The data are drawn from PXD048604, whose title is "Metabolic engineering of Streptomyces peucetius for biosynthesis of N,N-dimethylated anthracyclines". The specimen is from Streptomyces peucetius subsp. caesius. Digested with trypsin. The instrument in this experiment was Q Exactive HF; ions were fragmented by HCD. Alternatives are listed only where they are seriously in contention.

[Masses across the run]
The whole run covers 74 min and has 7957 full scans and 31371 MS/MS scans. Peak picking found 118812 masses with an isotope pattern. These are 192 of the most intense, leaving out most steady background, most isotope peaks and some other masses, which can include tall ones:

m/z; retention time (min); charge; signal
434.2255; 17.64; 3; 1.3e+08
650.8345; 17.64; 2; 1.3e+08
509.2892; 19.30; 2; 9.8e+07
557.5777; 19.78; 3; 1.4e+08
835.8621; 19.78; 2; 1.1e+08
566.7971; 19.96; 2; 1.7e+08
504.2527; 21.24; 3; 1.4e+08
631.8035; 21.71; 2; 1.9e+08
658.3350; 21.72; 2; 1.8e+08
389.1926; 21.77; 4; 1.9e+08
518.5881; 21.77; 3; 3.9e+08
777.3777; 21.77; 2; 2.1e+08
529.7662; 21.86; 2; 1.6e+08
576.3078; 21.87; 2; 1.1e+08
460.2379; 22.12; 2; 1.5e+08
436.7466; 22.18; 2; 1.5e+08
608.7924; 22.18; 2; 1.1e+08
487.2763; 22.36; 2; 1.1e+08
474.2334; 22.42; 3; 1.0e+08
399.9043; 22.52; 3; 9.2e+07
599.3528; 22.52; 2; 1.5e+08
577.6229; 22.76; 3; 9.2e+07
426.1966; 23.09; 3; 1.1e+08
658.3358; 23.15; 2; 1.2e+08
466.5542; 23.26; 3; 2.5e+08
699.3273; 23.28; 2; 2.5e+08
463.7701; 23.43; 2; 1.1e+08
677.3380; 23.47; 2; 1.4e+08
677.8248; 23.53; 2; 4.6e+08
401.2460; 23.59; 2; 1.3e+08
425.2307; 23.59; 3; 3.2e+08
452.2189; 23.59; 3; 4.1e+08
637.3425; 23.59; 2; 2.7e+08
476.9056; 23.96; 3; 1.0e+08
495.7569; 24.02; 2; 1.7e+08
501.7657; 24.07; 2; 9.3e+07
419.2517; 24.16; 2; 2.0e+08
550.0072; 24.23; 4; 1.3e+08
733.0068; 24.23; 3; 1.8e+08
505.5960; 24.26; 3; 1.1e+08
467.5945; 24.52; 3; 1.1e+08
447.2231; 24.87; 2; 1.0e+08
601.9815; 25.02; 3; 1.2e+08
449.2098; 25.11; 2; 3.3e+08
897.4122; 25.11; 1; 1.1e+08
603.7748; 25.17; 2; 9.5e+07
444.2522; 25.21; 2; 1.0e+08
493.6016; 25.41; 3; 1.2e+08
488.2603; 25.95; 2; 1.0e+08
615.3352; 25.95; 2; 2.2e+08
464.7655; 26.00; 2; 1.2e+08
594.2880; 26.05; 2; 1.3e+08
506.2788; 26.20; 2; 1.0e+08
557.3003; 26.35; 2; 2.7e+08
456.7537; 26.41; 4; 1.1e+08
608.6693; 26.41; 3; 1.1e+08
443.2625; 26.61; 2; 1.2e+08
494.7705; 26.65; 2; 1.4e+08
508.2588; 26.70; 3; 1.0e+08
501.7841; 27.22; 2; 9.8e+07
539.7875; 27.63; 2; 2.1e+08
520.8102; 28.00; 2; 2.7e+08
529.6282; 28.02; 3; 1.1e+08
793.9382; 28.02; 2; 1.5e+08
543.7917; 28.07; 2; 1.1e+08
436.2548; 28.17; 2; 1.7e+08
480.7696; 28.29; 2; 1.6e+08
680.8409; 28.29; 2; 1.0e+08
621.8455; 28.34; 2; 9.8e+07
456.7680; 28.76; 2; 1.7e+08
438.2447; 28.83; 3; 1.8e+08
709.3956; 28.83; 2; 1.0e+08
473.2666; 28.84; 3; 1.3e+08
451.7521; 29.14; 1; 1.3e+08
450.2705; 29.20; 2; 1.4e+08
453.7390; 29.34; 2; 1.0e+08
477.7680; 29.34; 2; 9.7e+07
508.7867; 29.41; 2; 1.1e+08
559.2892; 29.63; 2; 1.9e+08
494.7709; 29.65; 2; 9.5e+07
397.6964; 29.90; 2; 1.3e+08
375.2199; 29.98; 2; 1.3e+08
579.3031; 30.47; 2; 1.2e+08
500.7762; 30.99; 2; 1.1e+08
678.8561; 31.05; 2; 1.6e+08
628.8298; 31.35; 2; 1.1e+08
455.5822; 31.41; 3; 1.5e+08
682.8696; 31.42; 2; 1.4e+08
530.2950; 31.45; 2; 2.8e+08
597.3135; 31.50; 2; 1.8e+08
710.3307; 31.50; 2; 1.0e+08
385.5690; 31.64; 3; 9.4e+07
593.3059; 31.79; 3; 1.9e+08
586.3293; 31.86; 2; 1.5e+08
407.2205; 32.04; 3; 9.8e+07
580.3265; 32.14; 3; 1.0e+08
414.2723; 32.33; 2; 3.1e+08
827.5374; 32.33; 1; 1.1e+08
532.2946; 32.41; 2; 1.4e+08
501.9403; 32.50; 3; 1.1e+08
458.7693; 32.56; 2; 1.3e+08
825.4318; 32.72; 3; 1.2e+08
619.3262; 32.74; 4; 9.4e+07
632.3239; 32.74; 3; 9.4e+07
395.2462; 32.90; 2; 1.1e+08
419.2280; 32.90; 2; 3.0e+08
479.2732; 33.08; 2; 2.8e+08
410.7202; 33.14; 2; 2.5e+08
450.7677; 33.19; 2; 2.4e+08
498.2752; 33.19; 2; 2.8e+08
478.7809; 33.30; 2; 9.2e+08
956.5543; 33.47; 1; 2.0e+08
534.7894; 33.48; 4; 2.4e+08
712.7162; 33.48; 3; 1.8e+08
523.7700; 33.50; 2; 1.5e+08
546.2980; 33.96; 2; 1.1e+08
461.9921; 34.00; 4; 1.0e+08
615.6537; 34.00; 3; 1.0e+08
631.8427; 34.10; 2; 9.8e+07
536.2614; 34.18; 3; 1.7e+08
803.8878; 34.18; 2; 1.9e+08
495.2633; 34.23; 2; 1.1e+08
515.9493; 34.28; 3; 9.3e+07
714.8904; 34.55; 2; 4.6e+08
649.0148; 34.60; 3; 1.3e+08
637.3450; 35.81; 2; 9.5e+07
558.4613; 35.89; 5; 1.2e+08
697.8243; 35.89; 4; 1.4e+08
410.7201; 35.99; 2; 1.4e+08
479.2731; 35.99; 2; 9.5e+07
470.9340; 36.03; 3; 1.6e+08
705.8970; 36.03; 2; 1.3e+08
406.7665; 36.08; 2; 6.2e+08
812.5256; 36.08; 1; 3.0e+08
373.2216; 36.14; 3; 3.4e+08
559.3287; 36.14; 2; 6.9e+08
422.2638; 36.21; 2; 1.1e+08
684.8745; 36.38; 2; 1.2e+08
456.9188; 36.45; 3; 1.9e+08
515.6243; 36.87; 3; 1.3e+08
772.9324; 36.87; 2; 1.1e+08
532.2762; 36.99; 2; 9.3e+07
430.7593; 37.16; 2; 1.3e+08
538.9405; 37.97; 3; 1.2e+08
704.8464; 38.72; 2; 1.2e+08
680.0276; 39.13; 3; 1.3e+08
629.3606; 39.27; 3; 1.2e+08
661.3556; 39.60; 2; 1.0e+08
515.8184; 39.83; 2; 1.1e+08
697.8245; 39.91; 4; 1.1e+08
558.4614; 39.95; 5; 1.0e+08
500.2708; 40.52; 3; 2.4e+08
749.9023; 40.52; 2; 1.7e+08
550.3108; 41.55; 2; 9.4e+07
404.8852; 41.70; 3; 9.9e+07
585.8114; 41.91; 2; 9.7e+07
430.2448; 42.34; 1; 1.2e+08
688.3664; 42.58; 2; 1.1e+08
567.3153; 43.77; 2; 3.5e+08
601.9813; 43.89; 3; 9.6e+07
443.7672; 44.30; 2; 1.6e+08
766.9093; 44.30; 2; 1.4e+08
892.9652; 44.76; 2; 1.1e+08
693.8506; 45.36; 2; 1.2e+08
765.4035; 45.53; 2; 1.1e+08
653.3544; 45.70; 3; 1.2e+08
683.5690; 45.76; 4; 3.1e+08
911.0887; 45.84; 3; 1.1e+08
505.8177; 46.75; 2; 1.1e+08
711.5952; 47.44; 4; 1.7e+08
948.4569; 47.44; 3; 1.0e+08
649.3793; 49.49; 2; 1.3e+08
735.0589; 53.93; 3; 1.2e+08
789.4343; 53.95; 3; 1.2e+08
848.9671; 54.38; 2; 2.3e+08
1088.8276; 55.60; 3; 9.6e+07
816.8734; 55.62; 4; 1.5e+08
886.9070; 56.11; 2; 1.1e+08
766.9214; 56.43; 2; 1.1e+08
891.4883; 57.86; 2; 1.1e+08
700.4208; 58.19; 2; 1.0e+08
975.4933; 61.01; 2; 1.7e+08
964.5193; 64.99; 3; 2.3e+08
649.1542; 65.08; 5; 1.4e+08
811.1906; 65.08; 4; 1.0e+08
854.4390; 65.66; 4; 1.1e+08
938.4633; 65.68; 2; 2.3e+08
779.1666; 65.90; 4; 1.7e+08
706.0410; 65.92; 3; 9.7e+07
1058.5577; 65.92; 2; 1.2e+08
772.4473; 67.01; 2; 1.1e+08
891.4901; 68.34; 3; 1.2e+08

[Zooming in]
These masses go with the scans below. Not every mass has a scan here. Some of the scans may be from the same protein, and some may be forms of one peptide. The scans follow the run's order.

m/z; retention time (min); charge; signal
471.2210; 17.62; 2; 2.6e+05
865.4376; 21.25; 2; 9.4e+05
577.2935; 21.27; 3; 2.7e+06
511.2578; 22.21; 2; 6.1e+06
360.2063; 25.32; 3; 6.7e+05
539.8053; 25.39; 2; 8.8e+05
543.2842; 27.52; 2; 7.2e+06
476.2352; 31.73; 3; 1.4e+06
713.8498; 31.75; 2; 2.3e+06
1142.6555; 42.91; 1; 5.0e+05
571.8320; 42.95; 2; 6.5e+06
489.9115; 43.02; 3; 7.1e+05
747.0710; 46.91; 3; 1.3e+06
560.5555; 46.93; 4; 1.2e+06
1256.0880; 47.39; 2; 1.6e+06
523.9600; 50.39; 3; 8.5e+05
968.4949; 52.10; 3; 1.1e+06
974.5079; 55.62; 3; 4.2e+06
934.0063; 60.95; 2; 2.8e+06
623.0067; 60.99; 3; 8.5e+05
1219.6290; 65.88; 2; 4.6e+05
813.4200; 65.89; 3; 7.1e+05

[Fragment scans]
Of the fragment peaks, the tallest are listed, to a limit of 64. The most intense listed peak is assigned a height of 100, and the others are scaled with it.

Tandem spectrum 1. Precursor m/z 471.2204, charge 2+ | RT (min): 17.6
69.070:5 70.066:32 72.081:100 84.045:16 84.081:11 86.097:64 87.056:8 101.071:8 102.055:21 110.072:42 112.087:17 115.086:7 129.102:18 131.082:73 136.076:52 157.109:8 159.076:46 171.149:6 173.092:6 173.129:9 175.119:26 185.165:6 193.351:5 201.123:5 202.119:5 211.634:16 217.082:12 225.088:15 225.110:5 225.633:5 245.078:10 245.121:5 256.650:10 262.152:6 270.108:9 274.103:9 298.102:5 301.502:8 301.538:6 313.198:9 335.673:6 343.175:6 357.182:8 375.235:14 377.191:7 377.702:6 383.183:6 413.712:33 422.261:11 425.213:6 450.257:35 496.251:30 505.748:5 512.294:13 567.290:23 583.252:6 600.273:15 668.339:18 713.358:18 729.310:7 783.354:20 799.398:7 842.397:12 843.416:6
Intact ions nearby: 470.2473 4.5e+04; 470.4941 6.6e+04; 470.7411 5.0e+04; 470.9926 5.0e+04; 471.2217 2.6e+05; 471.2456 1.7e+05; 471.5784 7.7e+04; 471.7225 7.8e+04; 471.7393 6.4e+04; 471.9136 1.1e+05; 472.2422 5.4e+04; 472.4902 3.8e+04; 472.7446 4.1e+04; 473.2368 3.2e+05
Call: SADTAASYR, very strong, 99%
Fragment annotation: 112.087 = immonium R-NH3, 131.082 = a2, 136.076 = immonium Y, 157.109 = y1-H2O, 159.076 = b2, 175.119 = y1, 274.103 = b3, 383.183 = y7-H2O^2, 425.213 = y3, 496.251 = y4, 567.290 = y5, 668.339 = y6, 783.354 = y7

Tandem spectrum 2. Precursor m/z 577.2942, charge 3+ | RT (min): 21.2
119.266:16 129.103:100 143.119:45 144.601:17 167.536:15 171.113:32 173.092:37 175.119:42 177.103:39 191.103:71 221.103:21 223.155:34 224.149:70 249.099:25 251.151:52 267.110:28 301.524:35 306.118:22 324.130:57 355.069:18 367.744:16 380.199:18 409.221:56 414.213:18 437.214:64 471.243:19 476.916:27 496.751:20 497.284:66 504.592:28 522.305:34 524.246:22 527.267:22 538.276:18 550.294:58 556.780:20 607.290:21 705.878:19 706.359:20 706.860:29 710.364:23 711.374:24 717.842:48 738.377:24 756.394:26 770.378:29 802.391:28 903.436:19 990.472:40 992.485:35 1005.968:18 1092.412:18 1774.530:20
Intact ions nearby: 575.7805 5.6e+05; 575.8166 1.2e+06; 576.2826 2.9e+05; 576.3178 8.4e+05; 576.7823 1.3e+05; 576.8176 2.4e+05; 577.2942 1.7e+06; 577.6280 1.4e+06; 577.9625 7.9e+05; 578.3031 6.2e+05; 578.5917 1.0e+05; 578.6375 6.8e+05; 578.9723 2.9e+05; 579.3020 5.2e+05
Call: IGEHLSTPPRHEGQTA, strong, 90%
Protein: Roadblock/LC7 domain-containing protein (OGH68_12045, A0ABY6I7D1)
Fragment annotation: 143.119 = a2, 171.113 = b2, 173.092 = y2-H2O, 191.103 = y2, 306.118 = internal GEH-H2O, 324.130 = internal GEH, 409.221 = b8-H2O^2, 437.214 = b4, 496.751 = y9^2, 522.305 = a5, 538.276 = y10-H2O^2, 550.294 = b5, 706.359 = b13^2, 706.860 = y13-H2O^2, 738.377 = b7, 770.378 = b14^2, 992.485 = y9

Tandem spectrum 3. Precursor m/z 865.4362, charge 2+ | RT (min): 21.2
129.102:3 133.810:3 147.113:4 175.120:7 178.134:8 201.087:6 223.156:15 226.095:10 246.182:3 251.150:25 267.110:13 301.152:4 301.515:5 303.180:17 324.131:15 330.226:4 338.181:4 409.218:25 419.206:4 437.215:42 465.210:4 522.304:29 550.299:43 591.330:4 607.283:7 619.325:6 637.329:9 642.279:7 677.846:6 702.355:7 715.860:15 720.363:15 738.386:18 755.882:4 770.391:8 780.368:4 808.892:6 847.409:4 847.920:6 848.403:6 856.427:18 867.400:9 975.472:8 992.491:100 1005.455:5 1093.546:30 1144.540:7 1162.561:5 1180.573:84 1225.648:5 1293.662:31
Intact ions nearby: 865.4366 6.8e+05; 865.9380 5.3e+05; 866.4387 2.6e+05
Same neutral mass as scan 2, in a different charge state and at about the same time. Recurring here: scan 2's b4, b5, b7, b14^2 and y9.
Call: IGEHLSTPPRHEGQTA, very strong, 99%
Protein: Roadblock/LC7 domain-containing protein (OGH68_12045, A0ABY6I7D1)
Fragment annotation: 223.156 = internal HL-CO, 251.150 = internal HL, 267.110 = internal EH, 301.152 = y3-H2O, 324.131 = internal GEH, 338.181 = internal HLS, 409.218 = b8-H2O^2, 419.206 = b4-H2O, 437.215 = b4, 522.304 = a5, 550.299 = b5, 619.325 = b6-H2O, 637.329 = b6, 642.279 = y6, 677.846 = b12^2, 715.860 = y13^2, 720.363 = b7-H2O, 738.386 = b7, 770.391 = b14^2, 780.368 = y14^2, 808.892 = y15^2, 856.427 = precursor-H2O^2, 975.472 = y9-NH3, 992.491 = y9, 1093.546 = y10, 1162.561 = y11-H2O, 1180.573 = y11, 1225.648 = b11, 1293.662 = y12

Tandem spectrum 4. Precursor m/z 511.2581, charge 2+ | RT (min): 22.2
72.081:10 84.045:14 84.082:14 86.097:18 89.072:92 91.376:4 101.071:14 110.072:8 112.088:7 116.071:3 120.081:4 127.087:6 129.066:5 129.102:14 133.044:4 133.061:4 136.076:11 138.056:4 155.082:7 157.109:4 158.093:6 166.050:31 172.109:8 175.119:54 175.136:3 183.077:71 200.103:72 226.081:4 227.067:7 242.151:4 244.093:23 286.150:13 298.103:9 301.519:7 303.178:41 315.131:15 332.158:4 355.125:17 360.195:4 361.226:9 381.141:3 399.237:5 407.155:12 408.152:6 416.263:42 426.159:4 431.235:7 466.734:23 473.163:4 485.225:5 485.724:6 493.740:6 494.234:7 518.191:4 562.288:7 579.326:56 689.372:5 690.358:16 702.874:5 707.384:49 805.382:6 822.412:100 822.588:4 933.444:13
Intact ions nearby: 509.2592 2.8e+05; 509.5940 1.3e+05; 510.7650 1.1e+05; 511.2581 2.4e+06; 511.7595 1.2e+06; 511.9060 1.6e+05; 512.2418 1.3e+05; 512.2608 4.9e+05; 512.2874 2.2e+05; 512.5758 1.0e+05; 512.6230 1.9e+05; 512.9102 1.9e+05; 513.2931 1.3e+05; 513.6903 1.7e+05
Call: AQDQYLQR, very strong, 99%
Protein: Membrane protein insertase YidC (yidC, A0ABY6I8F9)
Fragment annotation: 84.045 = immonium Q-NH3, 86.097 = immonium L/I, 101.071 = immonium Q, 112.088 = immonium R-NH3, 136.076 = immonium Y, 157.109 = y1-H2O, 158.093 = y1-NH3, 172.109 = a2, 175.119 = y1, 183.077 = b2-NH3, 200.103 = b2, 242.151 = internal LQ, 244.093 = internal QD, 286.150 = y2-NH3, 298.103 = b3-NH3, 303.178 = y2, 315.131 = b3, 399.237 = y3-NH3, 407.155 = internal DQY, 416.263 = y3, 426.159 = b4-NH3, 466.734 = y7-H2O^2, 579.326 = y4, 690.358 = y5-NH3, 707.384 = y5, 805.382 = y6-NH3, 822.412 = y6, 933.444 = y7-NH3

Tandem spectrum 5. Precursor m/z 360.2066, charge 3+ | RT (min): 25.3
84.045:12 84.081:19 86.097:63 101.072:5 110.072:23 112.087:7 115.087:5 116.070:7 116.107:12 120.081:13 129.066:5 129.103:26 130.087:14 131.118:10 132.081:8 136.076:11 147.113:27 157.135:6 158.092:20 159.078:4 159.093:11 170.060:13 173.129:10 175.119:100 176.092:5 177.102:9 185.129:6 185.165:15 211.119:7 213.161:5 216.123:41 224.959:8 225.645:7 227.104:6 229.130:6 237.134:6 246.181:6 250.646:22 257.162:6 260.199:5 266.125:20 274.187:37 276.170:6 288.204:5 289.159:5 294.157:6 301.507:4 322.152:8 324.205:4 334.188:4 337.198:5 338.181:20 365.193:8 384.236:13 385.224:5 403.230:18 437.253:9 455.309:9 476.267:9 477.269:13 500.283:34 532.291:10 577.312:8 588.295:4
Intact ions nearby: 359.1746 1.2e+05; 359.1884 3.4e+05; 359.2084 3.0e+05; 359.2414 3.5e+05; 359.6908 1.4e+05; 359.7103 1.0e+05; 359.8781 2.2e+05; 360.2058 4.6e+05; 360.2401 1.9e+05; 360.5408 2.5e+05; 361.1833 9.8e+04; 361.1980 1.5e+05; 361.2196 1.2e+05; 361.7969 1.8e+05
Call: AGHVLTPEVR, very strong, 99%
Protein: Roadblock/LC7 domain-containing protein (OGH68_24770, A0ABY6IBH2)
Fragment annotation: 84.045 = immonium E-H2O, 86.097 = immonium L/I, 101.072 = a2, 110.072 = immonium H, 112.087 = immonium R-NH3, 129.066 = b2, 158.092 = y1-NH3, 175.119 = y1, 185.165 = internal VL-CO, 213.161 = internal VL, 227.104 = internal PE, 237.134 = internal HV, 250.646 = y4^2, 257.162 = y2-NH3, 266.125 = b3, 274.187 = y2, 294.157 = internal GHV, 337.198 = a4, 365.193 = b4, 403.230 = y3, 500.283 = y4

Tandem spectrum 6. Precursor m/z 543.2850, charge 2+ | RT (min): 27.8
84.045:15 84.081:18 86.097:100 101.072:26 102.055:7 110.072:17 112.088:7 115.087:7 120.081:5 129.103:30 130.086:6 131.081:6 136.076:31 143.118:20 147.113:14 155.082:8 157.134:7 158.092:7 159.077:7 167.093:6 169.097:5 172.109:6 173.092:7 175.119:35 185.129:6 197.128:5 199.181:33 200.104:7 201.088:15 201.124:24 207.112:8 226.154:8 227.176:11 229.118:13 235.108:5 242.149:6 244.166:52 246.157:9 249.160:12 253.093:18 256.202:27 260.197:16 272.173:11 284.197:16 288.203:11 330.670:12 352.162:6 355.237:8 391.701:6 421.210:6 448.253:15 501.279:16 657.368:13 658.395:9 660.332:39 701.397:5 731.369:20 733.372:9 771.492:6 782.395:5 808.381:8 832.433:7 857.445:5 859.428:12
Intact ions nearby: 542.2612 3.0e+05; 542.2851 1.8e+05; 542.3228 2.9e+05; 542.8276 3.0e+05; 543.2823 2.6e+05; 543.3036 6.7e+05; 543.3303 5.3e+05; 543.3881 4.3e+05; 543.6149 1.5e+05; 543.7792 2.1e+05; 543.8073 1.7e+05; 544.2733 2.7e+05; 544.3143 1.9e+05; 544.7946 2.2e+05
Call: DLAEGVPQTR, strong, 90%
Protein: Roadblock/LC7 domain-containing protein (OGH68_12045, A0ABY6I7D1)
Fragment annotation: 84.045 = immonium E-H2O, 86.097 = immonium L/I, 101.072 = immonium Q, 102.055 = immonium E, 112.088 = immonium R-NH3, 158.092 = y1-NH3, 175.119 = y1, 201.124 = a2, 229.118 = b2, 501.279 = y4, 657.368 = y6, 857.445 = y8
Probable co-eluting peptide: LLQAPDTATR, 2+, precursor 543.30. Ions: 227.176 = b2, 355.237 = b3, 448.253 = y4, 660.332 = y6, 731.369 = y7, 859.428 = y8

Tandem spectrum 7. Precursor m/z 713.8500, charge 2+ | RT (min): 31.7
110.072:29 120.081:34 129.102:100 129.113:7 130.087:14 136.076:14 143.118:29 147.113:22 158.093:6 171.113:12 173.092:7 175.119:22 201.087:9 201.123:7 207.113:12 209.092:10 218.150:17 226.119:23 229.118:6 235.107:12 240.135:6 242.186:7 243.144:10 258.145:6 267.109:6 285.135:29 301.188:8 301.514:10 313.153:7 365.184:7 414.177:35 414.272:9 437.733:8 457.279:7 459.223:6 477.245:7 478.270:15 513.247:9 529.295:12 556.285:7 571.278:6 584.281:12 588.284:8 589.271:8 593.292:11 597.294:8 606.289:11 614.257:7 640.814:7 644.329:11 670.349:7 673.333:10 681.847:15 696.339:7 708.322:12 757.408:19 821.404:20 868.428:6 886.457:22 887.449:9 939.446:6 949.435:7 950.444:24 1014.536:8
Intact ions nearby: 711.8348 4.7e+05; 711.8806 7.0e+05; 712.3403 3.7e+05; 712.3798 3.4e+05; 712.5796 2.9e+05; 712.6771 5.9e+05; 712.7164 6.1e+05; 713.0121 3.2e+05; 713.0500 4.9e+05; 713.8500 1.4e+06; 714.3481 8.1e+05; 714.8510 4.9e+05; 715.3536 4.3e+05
Call: FSNKEIDDLM(ox)AK, very strong, 99%
Fragment annotation: 120.081 = immonium F, 129.102 = y1-H2O, 130.087 = y1-NH3, 147.113 = y1, 201.123 = y2-NH3, 207.113 = a2, 218.150 = y2, 235.107 = b2, 301.188 = y3-CH4SO, 365.184 = y3, 414.272 = y4-CH4SO, 477.245 = b4, 478.270 = y4, 529.295 = y5-CH4SO, 588.284 = b5-H2O, 593.292 = y5, 606.289 = b5, 644.329 = y6-CH4SO, 681.847 = precursor-CH4SO^2, 708.322 = y6, 757.408 = y7-CH4SO, 821.404 = y7, 886.457 = y8-CH4SO, 949.435 = b8, 950.444 = y8

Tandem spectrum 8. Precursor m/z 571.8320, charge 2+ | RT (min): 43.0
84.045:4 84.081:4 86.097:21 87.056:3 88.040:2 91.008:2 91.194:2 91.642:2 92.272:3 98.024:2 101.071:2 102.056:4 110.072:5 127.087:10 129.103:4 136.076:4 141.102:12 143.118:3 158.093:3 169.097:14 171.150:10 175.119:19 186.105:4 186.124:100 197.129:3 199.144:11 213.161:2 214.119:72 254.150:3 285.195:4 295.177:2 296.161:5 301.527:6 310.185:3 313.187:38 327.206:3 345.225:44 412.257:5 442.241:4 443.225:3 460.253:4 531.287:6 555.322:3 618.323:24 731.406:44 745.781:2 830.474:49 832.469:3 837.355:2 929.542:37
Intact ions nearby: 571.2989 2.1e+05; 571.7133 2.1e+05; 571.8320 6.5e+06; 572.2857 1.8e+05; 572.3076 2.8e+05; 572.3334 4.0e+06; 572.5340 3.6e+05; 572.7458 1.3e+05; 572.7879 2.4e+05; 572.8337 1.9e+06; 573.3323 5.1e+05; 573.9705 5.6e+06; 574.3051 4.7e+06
Call: NVVVLSADGLR, very strong, 99%
Protein: Roadblock/LC7 domain-containing protein (OGH68_12045, A0ABY6I7D1)
Fragment annotation: 86.097 = immonium L/I, 87.056 = a1, 88.040 = immonium D, 158.093 = y1-NH3, 171.150 = internal VV-CO, 175.119 = y1, 186.124 = a2, 199.144 = internal VV, 213.161 = internal VL, 214.119 = b2, 285.195 = a3, 295.177 = b3-H2O, 296.161 = b3-NH3, 313.187 = b3, 345.225 = y3, 412.257 = b4, 442.241 = y4-H2O, 443.225 = y4-NH3, 460.253 = y4, 531.287 = y5, 618.323 = y6, 731.406 = y7, 830.474 = y8, 929.542 = y9

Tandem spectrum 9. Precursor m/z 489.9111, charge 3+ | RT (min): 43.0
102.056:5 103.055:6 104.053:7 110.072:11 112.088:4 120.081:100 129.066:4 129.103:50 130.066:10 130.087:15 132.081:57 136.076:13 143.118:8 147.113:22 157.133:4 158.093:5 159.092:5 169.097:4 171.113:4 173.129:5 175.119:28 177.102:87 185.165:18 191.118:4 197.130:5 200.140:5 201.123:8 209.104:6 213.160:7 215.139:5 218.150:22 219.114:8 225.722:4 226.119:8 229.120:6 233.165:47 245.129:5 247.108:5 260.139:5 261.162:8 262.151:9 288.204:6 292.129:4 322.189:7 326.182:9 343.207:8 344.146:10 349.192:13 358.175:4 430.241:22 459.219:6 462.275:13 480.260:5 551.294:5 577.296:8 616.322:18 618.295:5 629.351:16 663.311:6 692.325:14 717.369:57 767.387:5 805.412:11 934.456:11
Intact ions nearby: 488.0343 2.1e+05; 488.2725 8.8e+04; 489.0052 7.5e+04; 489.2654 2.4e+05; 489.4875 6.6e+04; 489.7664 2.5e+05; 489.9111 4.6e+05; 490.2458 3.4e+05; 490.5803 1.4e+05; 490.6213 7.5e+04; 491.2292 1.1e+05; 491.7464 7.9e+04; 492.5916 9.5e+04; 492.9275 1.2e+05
Call: (cam)-FSNKEIDDLMAK, moderate, 70%
Fragment annotation: 102.056 = immonium E, 104.053 = immonium M, 120.081 = immonium F, 129.103 = y1-H2O, 130.087 = y1-NH3, 147.113 = y1, 177.102 = a1, 200.140 = y2-H2O, 201.123 = y2-NH3, 218.150 = y2, 292.129 = b2, 344.146 = internal IDD, 349.192 = y3, 459.219 = y8-NH3^2, 462.275 = y4, 577.296 = y5, 663.311 = b5, 692.325 = y6, 805.412 = y7, 934.456 = y8

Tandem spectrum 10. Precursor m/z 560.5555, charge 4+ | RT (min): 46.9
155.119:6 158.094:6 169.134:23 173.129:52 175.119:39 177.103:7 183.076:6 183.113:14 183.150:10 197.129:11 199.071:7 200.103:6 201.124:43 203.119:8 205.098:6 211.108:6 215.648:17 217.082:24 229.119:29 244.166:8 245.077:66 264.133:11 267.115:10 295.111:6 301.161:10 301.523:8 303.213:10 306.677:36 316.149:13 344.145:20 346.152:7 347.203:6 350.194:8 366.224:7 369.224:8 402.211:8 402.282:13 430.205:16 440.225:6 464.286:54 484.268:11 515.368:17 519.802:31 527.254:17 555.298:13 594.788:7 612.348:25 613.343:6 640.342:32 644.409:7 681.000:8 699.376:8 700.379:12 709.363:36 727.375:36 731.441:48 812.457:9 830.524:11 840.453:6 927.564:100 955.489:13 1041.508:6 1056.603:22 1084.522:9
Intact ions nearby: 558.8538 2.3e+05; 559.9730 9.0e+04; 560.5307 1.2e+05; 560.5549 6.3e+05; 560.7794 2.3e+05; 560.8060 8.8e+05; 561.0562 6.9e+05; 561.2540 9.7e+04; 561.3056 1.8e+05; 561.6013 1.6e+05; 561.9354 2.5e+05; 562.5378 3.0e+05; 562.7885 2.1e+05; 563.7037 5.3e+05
Call: SGREPISLDEVEPVSEIVKR, weak, 50%; else SGREPISIDEVEPVSEIVKR, weak, 50%
Fragment annotation, assuming the first: 158.094 = y1-NH3, 169.134 = internal PV-CO, 173.129 = internal IS-CO, 175.119 = y1, 183.113 = internal IS-H2O, 197.129 = internal PV, 199.071 = internal SE-H2O, 201.124 = internal IS, 217.082 = internal SE, 229.119 = internal LD, 245.077 = internal DE, 264.133 = b5^2, 301.161 = b3, 303.213 = y2, 316.149 = internal SLD, 344.145 = internal DEV, 366.224 = y6^2, 402.211 = a4, 402.282 = y3, 430.205 = b4, 440.225 = internal GREP, 464.286 = y8^2, 515.368 = y4, 519.802 = y9-H2O^2, 527.254 = b5, 612.348 = a6, 640.342 = b6, 644.409 = y5, 699.376 = a7, 700.379 = y12^2, 709.363 = b7-H2O, 727.375 = b7, 731.441 = y6, 840.453 = b8, 927.564 = y8, 955.489 = b9, 1056.603 = y9, 1084.522 = b10

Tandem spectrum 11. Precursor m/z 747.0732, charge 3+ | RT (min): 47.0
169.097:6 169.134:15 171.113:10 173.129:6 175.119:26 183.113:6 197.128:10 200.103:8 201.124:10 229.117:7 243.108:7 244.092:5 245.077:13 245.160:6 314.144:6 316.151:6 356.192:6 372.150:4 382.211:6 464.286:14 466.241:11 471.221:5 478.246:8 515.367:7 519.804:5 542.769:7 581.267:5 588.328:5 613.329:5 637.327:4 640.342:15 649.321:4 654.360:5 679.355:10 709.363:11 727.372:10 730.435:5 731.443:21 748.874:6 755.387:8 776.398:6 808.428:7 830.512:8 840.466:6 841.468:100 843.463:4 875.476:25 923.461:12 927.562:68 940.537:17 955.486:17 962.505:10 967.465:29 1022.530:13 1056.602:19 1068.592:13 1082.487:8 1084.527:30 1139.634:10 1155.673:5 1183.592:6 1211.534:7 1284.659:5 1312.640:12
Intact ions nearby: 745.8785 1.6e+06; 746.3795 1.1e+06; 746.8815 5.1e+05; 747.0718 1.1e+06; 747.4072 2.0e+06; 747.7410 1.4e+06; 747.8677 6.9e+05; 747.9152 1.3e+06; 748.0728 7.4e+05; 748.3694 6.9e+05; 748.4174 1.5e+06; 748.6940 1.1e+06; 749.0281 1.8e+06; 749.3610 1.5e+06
Call: SGREPISLDEVEPVSEIVKR, weak, 50%; else SGREPISIDEVEPVSEIVKR, weak, 50%
Fragment annotation, assuming the first: 175.119 = y1, 316.151 = internal SLD, 464.286 = y8^2, 478.246 = b9^2, 515.367 = y4, 519.804 = y9-H2O^2, 542.769 = b10^2, 640.342 = b6, 709.363 = b7-H2O, 727.372 = b7, 731.443 = y6, 830.512 = y7, 840.466 = b8, 927.562 = y8, 955.486 = b9, 1056.602 = y9, 1084.527 = b10, 1155.673 = y10, 1183.592 = b11, 1312.640 = b12

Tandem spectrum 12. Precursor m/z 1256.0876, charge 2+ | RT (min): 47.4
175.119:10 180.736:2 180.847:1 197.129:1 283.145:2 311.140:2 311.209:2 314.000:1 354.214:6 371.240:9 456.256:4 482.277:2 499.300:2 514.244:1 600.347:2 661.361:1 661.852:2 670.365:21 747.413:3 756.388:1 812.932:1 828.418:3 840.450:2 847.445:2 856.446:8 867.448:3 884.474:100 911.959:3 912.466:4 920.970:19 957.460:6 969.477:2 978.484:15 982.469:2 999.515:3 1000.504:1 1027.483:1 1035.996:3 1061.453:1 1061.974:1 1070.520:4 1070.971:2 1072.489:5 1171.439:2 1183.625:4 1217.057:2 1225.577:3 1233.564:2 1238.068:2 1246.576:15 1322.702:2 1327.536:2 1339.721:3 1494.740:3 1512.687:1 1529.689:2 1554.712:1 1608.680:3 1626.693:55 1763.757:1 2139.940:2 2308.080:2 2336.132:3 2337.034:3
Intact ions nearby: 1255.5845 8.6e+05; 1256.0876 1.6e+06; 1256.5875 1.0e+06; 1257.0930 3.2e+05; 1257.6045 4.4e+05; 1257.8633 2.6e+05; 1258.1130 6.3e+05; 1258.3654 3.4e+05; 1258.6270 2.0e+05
Call: FYEDDESIGDRLADHFTQPVR selected as M+1, very strong, 99%
Fragment annotation: 175.119 = y1, 197.129 = internal PV, 283.145 = a2, 311.140 = b2, 354.214 = y3-NH3, 371.240 = y3, 456.256 = internal DRLA, 482.277 = y4-NH3, 499.300 = y4, 514.244 = internal HFTQ, 600.347 = y5, 661.361 = y11-H2O^2, 661.852 = y11-NH3^2, 670.365 = y11^2, 747.413 = y6, 756.388 = y13^2, 812.932 = y14^2, 847.445 = y15-H2O^2, 856.446 = y15^2, 867.448 = y7-NH3, 884.474 = y7, 911.959 = y16-H2O^2, 912.466 = y16-NH3^2, 920.970 = y16^2, 969.477 = y17-H2O^2, 978.484 = y17^2, 982.469 = y8-NH3, 1027.483 = y18-NH3^2, 1035.996 = y18^2, 1061.453 = b18-H2O^2, 1171.439 = b10, 1183.625 = y10, 1246.576 = precursor-H2O^2, 1322.702 = y11-NH3, 1327.536 = b11, 1339.721 = y11, 1494.740 = y13-NH3, 1608.680 = b14-H2O, 1626.693 = b14, 1763.757 = b15, 2139.940 = b18

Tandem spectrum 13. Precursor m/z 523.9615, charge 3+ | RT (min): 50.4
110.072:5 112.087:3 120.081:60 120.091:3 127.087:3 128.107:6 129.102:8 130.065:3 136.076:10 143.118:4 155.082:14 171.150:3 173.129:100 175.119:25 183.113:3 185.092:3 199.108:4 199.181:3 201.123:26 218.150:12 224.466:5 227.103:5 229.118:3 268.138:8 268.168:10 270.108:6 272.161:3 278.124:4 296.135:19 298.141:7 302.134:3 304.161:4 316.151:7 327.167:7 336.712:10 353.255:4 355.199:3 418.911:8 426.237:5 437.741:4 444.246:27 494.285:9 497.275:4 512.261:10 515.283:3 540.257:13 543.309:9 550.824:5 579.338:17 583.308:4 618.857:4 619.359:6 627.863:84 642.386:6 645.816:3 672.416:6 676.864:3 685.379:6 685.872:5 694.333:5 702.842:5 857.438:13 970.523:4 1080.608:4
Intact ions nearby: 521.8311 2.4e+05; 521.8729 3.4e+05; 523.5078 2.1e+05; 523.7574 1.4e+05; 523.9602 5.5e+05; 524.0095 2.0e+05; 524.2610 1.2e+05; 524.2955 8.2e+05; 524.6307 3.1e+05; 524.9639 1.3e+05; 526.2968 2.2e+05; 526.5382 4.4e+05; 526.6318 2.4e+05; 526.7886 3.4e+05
Call: SLDPGLLSDEVLRR, very strong, 99%
Fragment annotation: 112.087 = immonium R-NH3, 127.087 = internal PG-CO, 155.082 = internal PG, 173.129 = a2, 175.119 = y1, 183.113 = b2-H2O, 201.123 = b2, 229.118 = internal LD, 268.168 = internal PGL, 270.108 = internal DPG, 298.141 = b3-H2O, 316.151 = b3, 336.712 = y5^2, 418.911 = y11^3, 437.741 = y7^2, 494.285 = y8^2, 550.824 = y9^2, 579.338 = y10^2, 583.308 = b6, 618.857 = y11-H2O^2, 619.359 = y11-H2O^2 iso1, 627.863 = y11^2, 672.416 = y5, 676.864 = y12-NH3^2, 685.379 = y12^2, 857.438 = y7-NH3, 970.523 = y8-NH3

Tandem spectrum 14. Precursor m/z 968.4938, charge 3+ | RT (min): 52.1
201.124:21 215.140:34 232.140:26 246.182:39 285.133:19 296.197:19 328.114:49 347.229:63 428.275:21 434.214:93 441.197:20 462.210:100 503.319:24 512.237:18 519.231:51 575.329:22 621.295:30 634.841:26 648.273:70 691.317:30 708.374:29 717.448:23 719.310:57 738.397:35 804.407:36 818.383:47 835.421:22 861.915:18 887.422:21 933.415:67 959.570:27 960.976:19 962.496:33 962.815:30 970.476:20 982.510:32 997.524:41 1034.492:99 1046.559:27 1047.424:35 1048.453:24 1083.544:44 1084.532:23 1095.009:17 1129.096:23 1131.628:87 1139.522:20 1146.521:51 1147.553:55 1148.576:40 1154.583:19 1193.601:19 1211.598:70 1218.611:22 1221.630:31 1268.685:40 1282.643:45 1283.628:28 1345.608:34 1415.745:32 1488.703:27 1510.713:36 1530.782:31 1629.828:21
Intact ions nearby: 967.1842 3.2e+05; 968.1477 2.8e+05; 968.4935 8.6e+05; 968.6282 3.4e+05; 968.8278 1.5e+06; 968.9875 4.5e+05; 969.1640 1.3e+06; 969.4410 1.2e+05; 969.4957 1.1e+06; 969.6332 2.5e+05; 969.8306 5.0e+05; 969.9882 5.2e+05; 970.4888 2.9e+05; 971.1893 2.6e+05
Call: unidentified
Some peaks fit a peptide that may have been co-isolated: ITPDDLAGATFTISNTGSR, 2+, precursor 968.99. Ions: 215.140 = b2, 621.295 = y6, 835.421 = y8, 1083.544 = y10, 1154.583 = y11, 1211.598 = y12, 1282.643 = y13

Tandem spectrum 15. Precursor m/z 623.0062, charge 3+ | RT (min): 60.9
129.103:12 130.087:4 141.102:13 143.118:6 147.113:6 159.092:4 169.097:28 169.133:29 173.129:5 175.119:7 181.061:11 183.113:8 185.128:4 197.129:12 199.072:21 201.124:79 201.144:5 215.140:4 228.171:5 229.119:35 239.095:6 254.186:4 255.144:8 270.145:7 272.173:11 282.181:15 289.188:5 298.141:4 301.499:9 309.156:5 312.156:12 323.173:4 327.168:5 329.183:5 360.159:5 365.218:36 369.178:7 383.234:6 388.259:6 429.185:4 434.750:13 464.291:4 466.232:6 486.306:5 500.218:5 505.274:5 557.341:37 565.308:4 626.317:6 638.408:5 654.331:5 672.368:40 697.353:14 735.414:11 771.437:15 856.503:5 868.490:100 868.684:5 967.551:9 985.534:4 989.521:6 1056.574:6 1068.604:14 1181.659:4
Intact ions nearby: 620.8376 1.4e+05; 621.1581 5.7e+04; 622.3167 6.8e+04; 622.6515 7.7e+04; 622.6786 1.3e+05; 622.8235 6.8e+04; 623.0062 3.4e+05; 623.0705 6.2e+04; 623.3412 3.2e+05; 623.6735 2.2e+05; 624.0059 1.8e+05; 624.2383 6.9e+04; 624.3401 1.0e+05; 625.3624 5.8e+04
Call: DLMSAPAITVPVDATLPR, very strong, 99%
Fragment annotation: 141.102 = internal AP-CO, 169.097 = internal AP, 169.133 = internal VP-CO, 175.119 = y1, 185.128 = internal AI, 197.129 = internal VP, 201.124 = a2, 215.140 = internal IT, 229.119 = b2, 255.144 = y2-NH3, 272.173 = y2, 282.181 = internal PAI, 312.156 = internal PVD, 327.168 = internal SAPA, 360.159 = b3, 429.185 = b4-H2O, 434.750 = y8^2, 486.306 = y4, 500.218 = b5-H2O, 557.341 = y5, 672.368 = y6, 771.437 = y7, 868.490 = y8, 967.551 = y9, 1068.604 = y10

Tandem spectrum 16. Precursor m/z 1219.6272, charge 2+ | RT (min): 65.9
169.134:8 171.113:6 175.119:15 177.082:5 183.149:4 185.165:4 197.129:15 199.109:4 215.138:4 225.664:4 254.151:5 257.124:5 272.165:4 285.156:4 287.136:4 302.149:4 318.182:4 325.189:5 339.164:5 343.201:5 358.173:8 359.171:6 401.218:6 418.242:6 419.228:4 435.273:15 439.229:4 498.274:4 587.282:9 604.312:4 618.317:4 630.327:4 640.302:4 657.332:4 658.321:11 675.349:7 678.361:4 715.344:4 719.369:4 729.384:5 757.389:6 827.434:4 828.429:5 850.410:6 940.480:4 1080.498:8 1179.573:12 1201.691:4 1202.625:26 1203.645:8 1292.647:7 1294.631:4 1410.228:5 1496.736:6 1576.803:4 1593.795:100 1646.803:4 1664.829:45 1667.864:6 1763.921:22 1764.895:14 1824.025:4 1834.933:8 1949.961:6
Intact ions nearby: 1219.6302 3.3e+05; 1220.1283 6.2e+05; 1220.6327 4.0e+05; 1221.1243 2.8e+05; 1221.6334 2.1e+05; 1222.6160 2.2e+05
Call: FGITANAVAPGFIVTEMTAETAAR, very strong, 99%
Fragment annotation: 171.113 = internal GI, 175.119 = y1, 197.129 = internal IT-H2O, 215.138 = internal IT, 257.124 = internal ANA, 285.156 = internal NAV, 287.136 = internal TAN, 302.149 = internal PGF, 318.182 = b3, 325.189 = internal VAPG, 358.173 = internal TANA, 401.218 = b4-H2O, 418.242 = y4, 419.228 = b4, 587.282 = b6-NH3, 604.312 = b6, 618.317 = y6, 657.332 = b7-H2O, 658.321 = b7-NH3, 675.349 = b7, 719.369 = y7, 757.389 = b8-NH3, 827.434 = b9-H2O, 828.429 = b9-NH3, 850.410 = y8, 1080.498 = y10, 1179.573 = y11, 1292.647 = y12, 1496.736 = y14, 1593.795 = y15, 1646.803 = y16-H2O, 1664.829 = y16, 1763.921 = y17, 1834.933 = y18

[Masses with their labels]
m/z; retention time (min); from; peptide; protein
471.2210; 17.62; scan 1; SADTAASYR; -
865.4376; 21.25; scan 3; IGEHLSTPPRHEGQTA; Roadblock/LC7 domain-containing protein (A0ABY6I7D1)
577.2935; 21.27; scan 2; IGEHLSTPPRHEGQTA; Roadblock/LC7 domain-containing protein (A0ABY6I7D1)
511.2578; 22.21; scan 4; AQDQYLQR; yidC
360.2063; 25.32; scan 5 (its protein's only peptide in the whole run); AGHVLTPEVR; Roadblock/LC7 domain-containing protein (A0ABY6IBH2) (rests on one peptide)
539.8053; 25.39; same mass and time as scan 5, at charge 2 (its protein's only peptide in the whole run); AGHVLTPEVR; Roadblock/LC7 domain-containing protein (A0ABY6IBH2) (rests on one peptide)
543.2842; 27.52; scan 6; DLAEGVPQTR; Roadblock/LC7 domain-containing protein (A0ABY6I7D1)
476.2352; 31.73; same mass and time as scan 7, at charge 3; FSNKEIDDLM(ox)AK; -
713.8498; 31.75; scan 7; FSNKEIDDLM(ox)AK; -
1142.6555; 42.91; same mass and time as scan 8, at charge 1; NVVVLSADGLR; Roadblock/LC7 domain-containing protein (A0ABY6I7D1)
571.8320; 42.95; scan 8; NVVVLSADGLR; Roadblock/LC7 domain-containing protein (A0ABY6I7D1)
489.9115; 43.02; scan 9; (cam)-FSNKEIDDLMAK (uncertain); -
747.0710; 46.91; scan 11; SGREPISLDEVEPVSEIVKR (I or L uncertain); -
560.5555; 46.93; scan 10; SGREPISLDEVEPVSEIVKR (I or L uncertain); -
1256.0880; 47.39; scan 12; FYEDDESIGDRLADHFTQPVR selected as M+1; -
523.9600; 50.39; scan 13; SLDPGLLSDEVLRR; -
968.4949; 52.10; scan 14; unassigned; -
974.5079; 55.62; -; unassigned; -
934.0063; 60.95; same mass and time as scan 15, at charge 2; DLMSAPAITVPVDATLPR; -
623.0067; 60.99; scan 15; DLMSAPAITVPVDATLPR; -
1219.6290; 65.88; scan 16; FGITANAVAPGFIVTEMTAETAAR; -
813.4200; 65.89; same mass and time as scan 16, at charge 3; FGITANAVAPGFIVTEMTAETAAR; -

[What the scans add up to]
- Scans 2, 3, 6 and 8: 3 peptides of Roadblock/LC7 domain-containing protein (OGH68_12045, A0ABY6I7D1). These scans cover residues 17-37 and 123-138 of its 138 residues.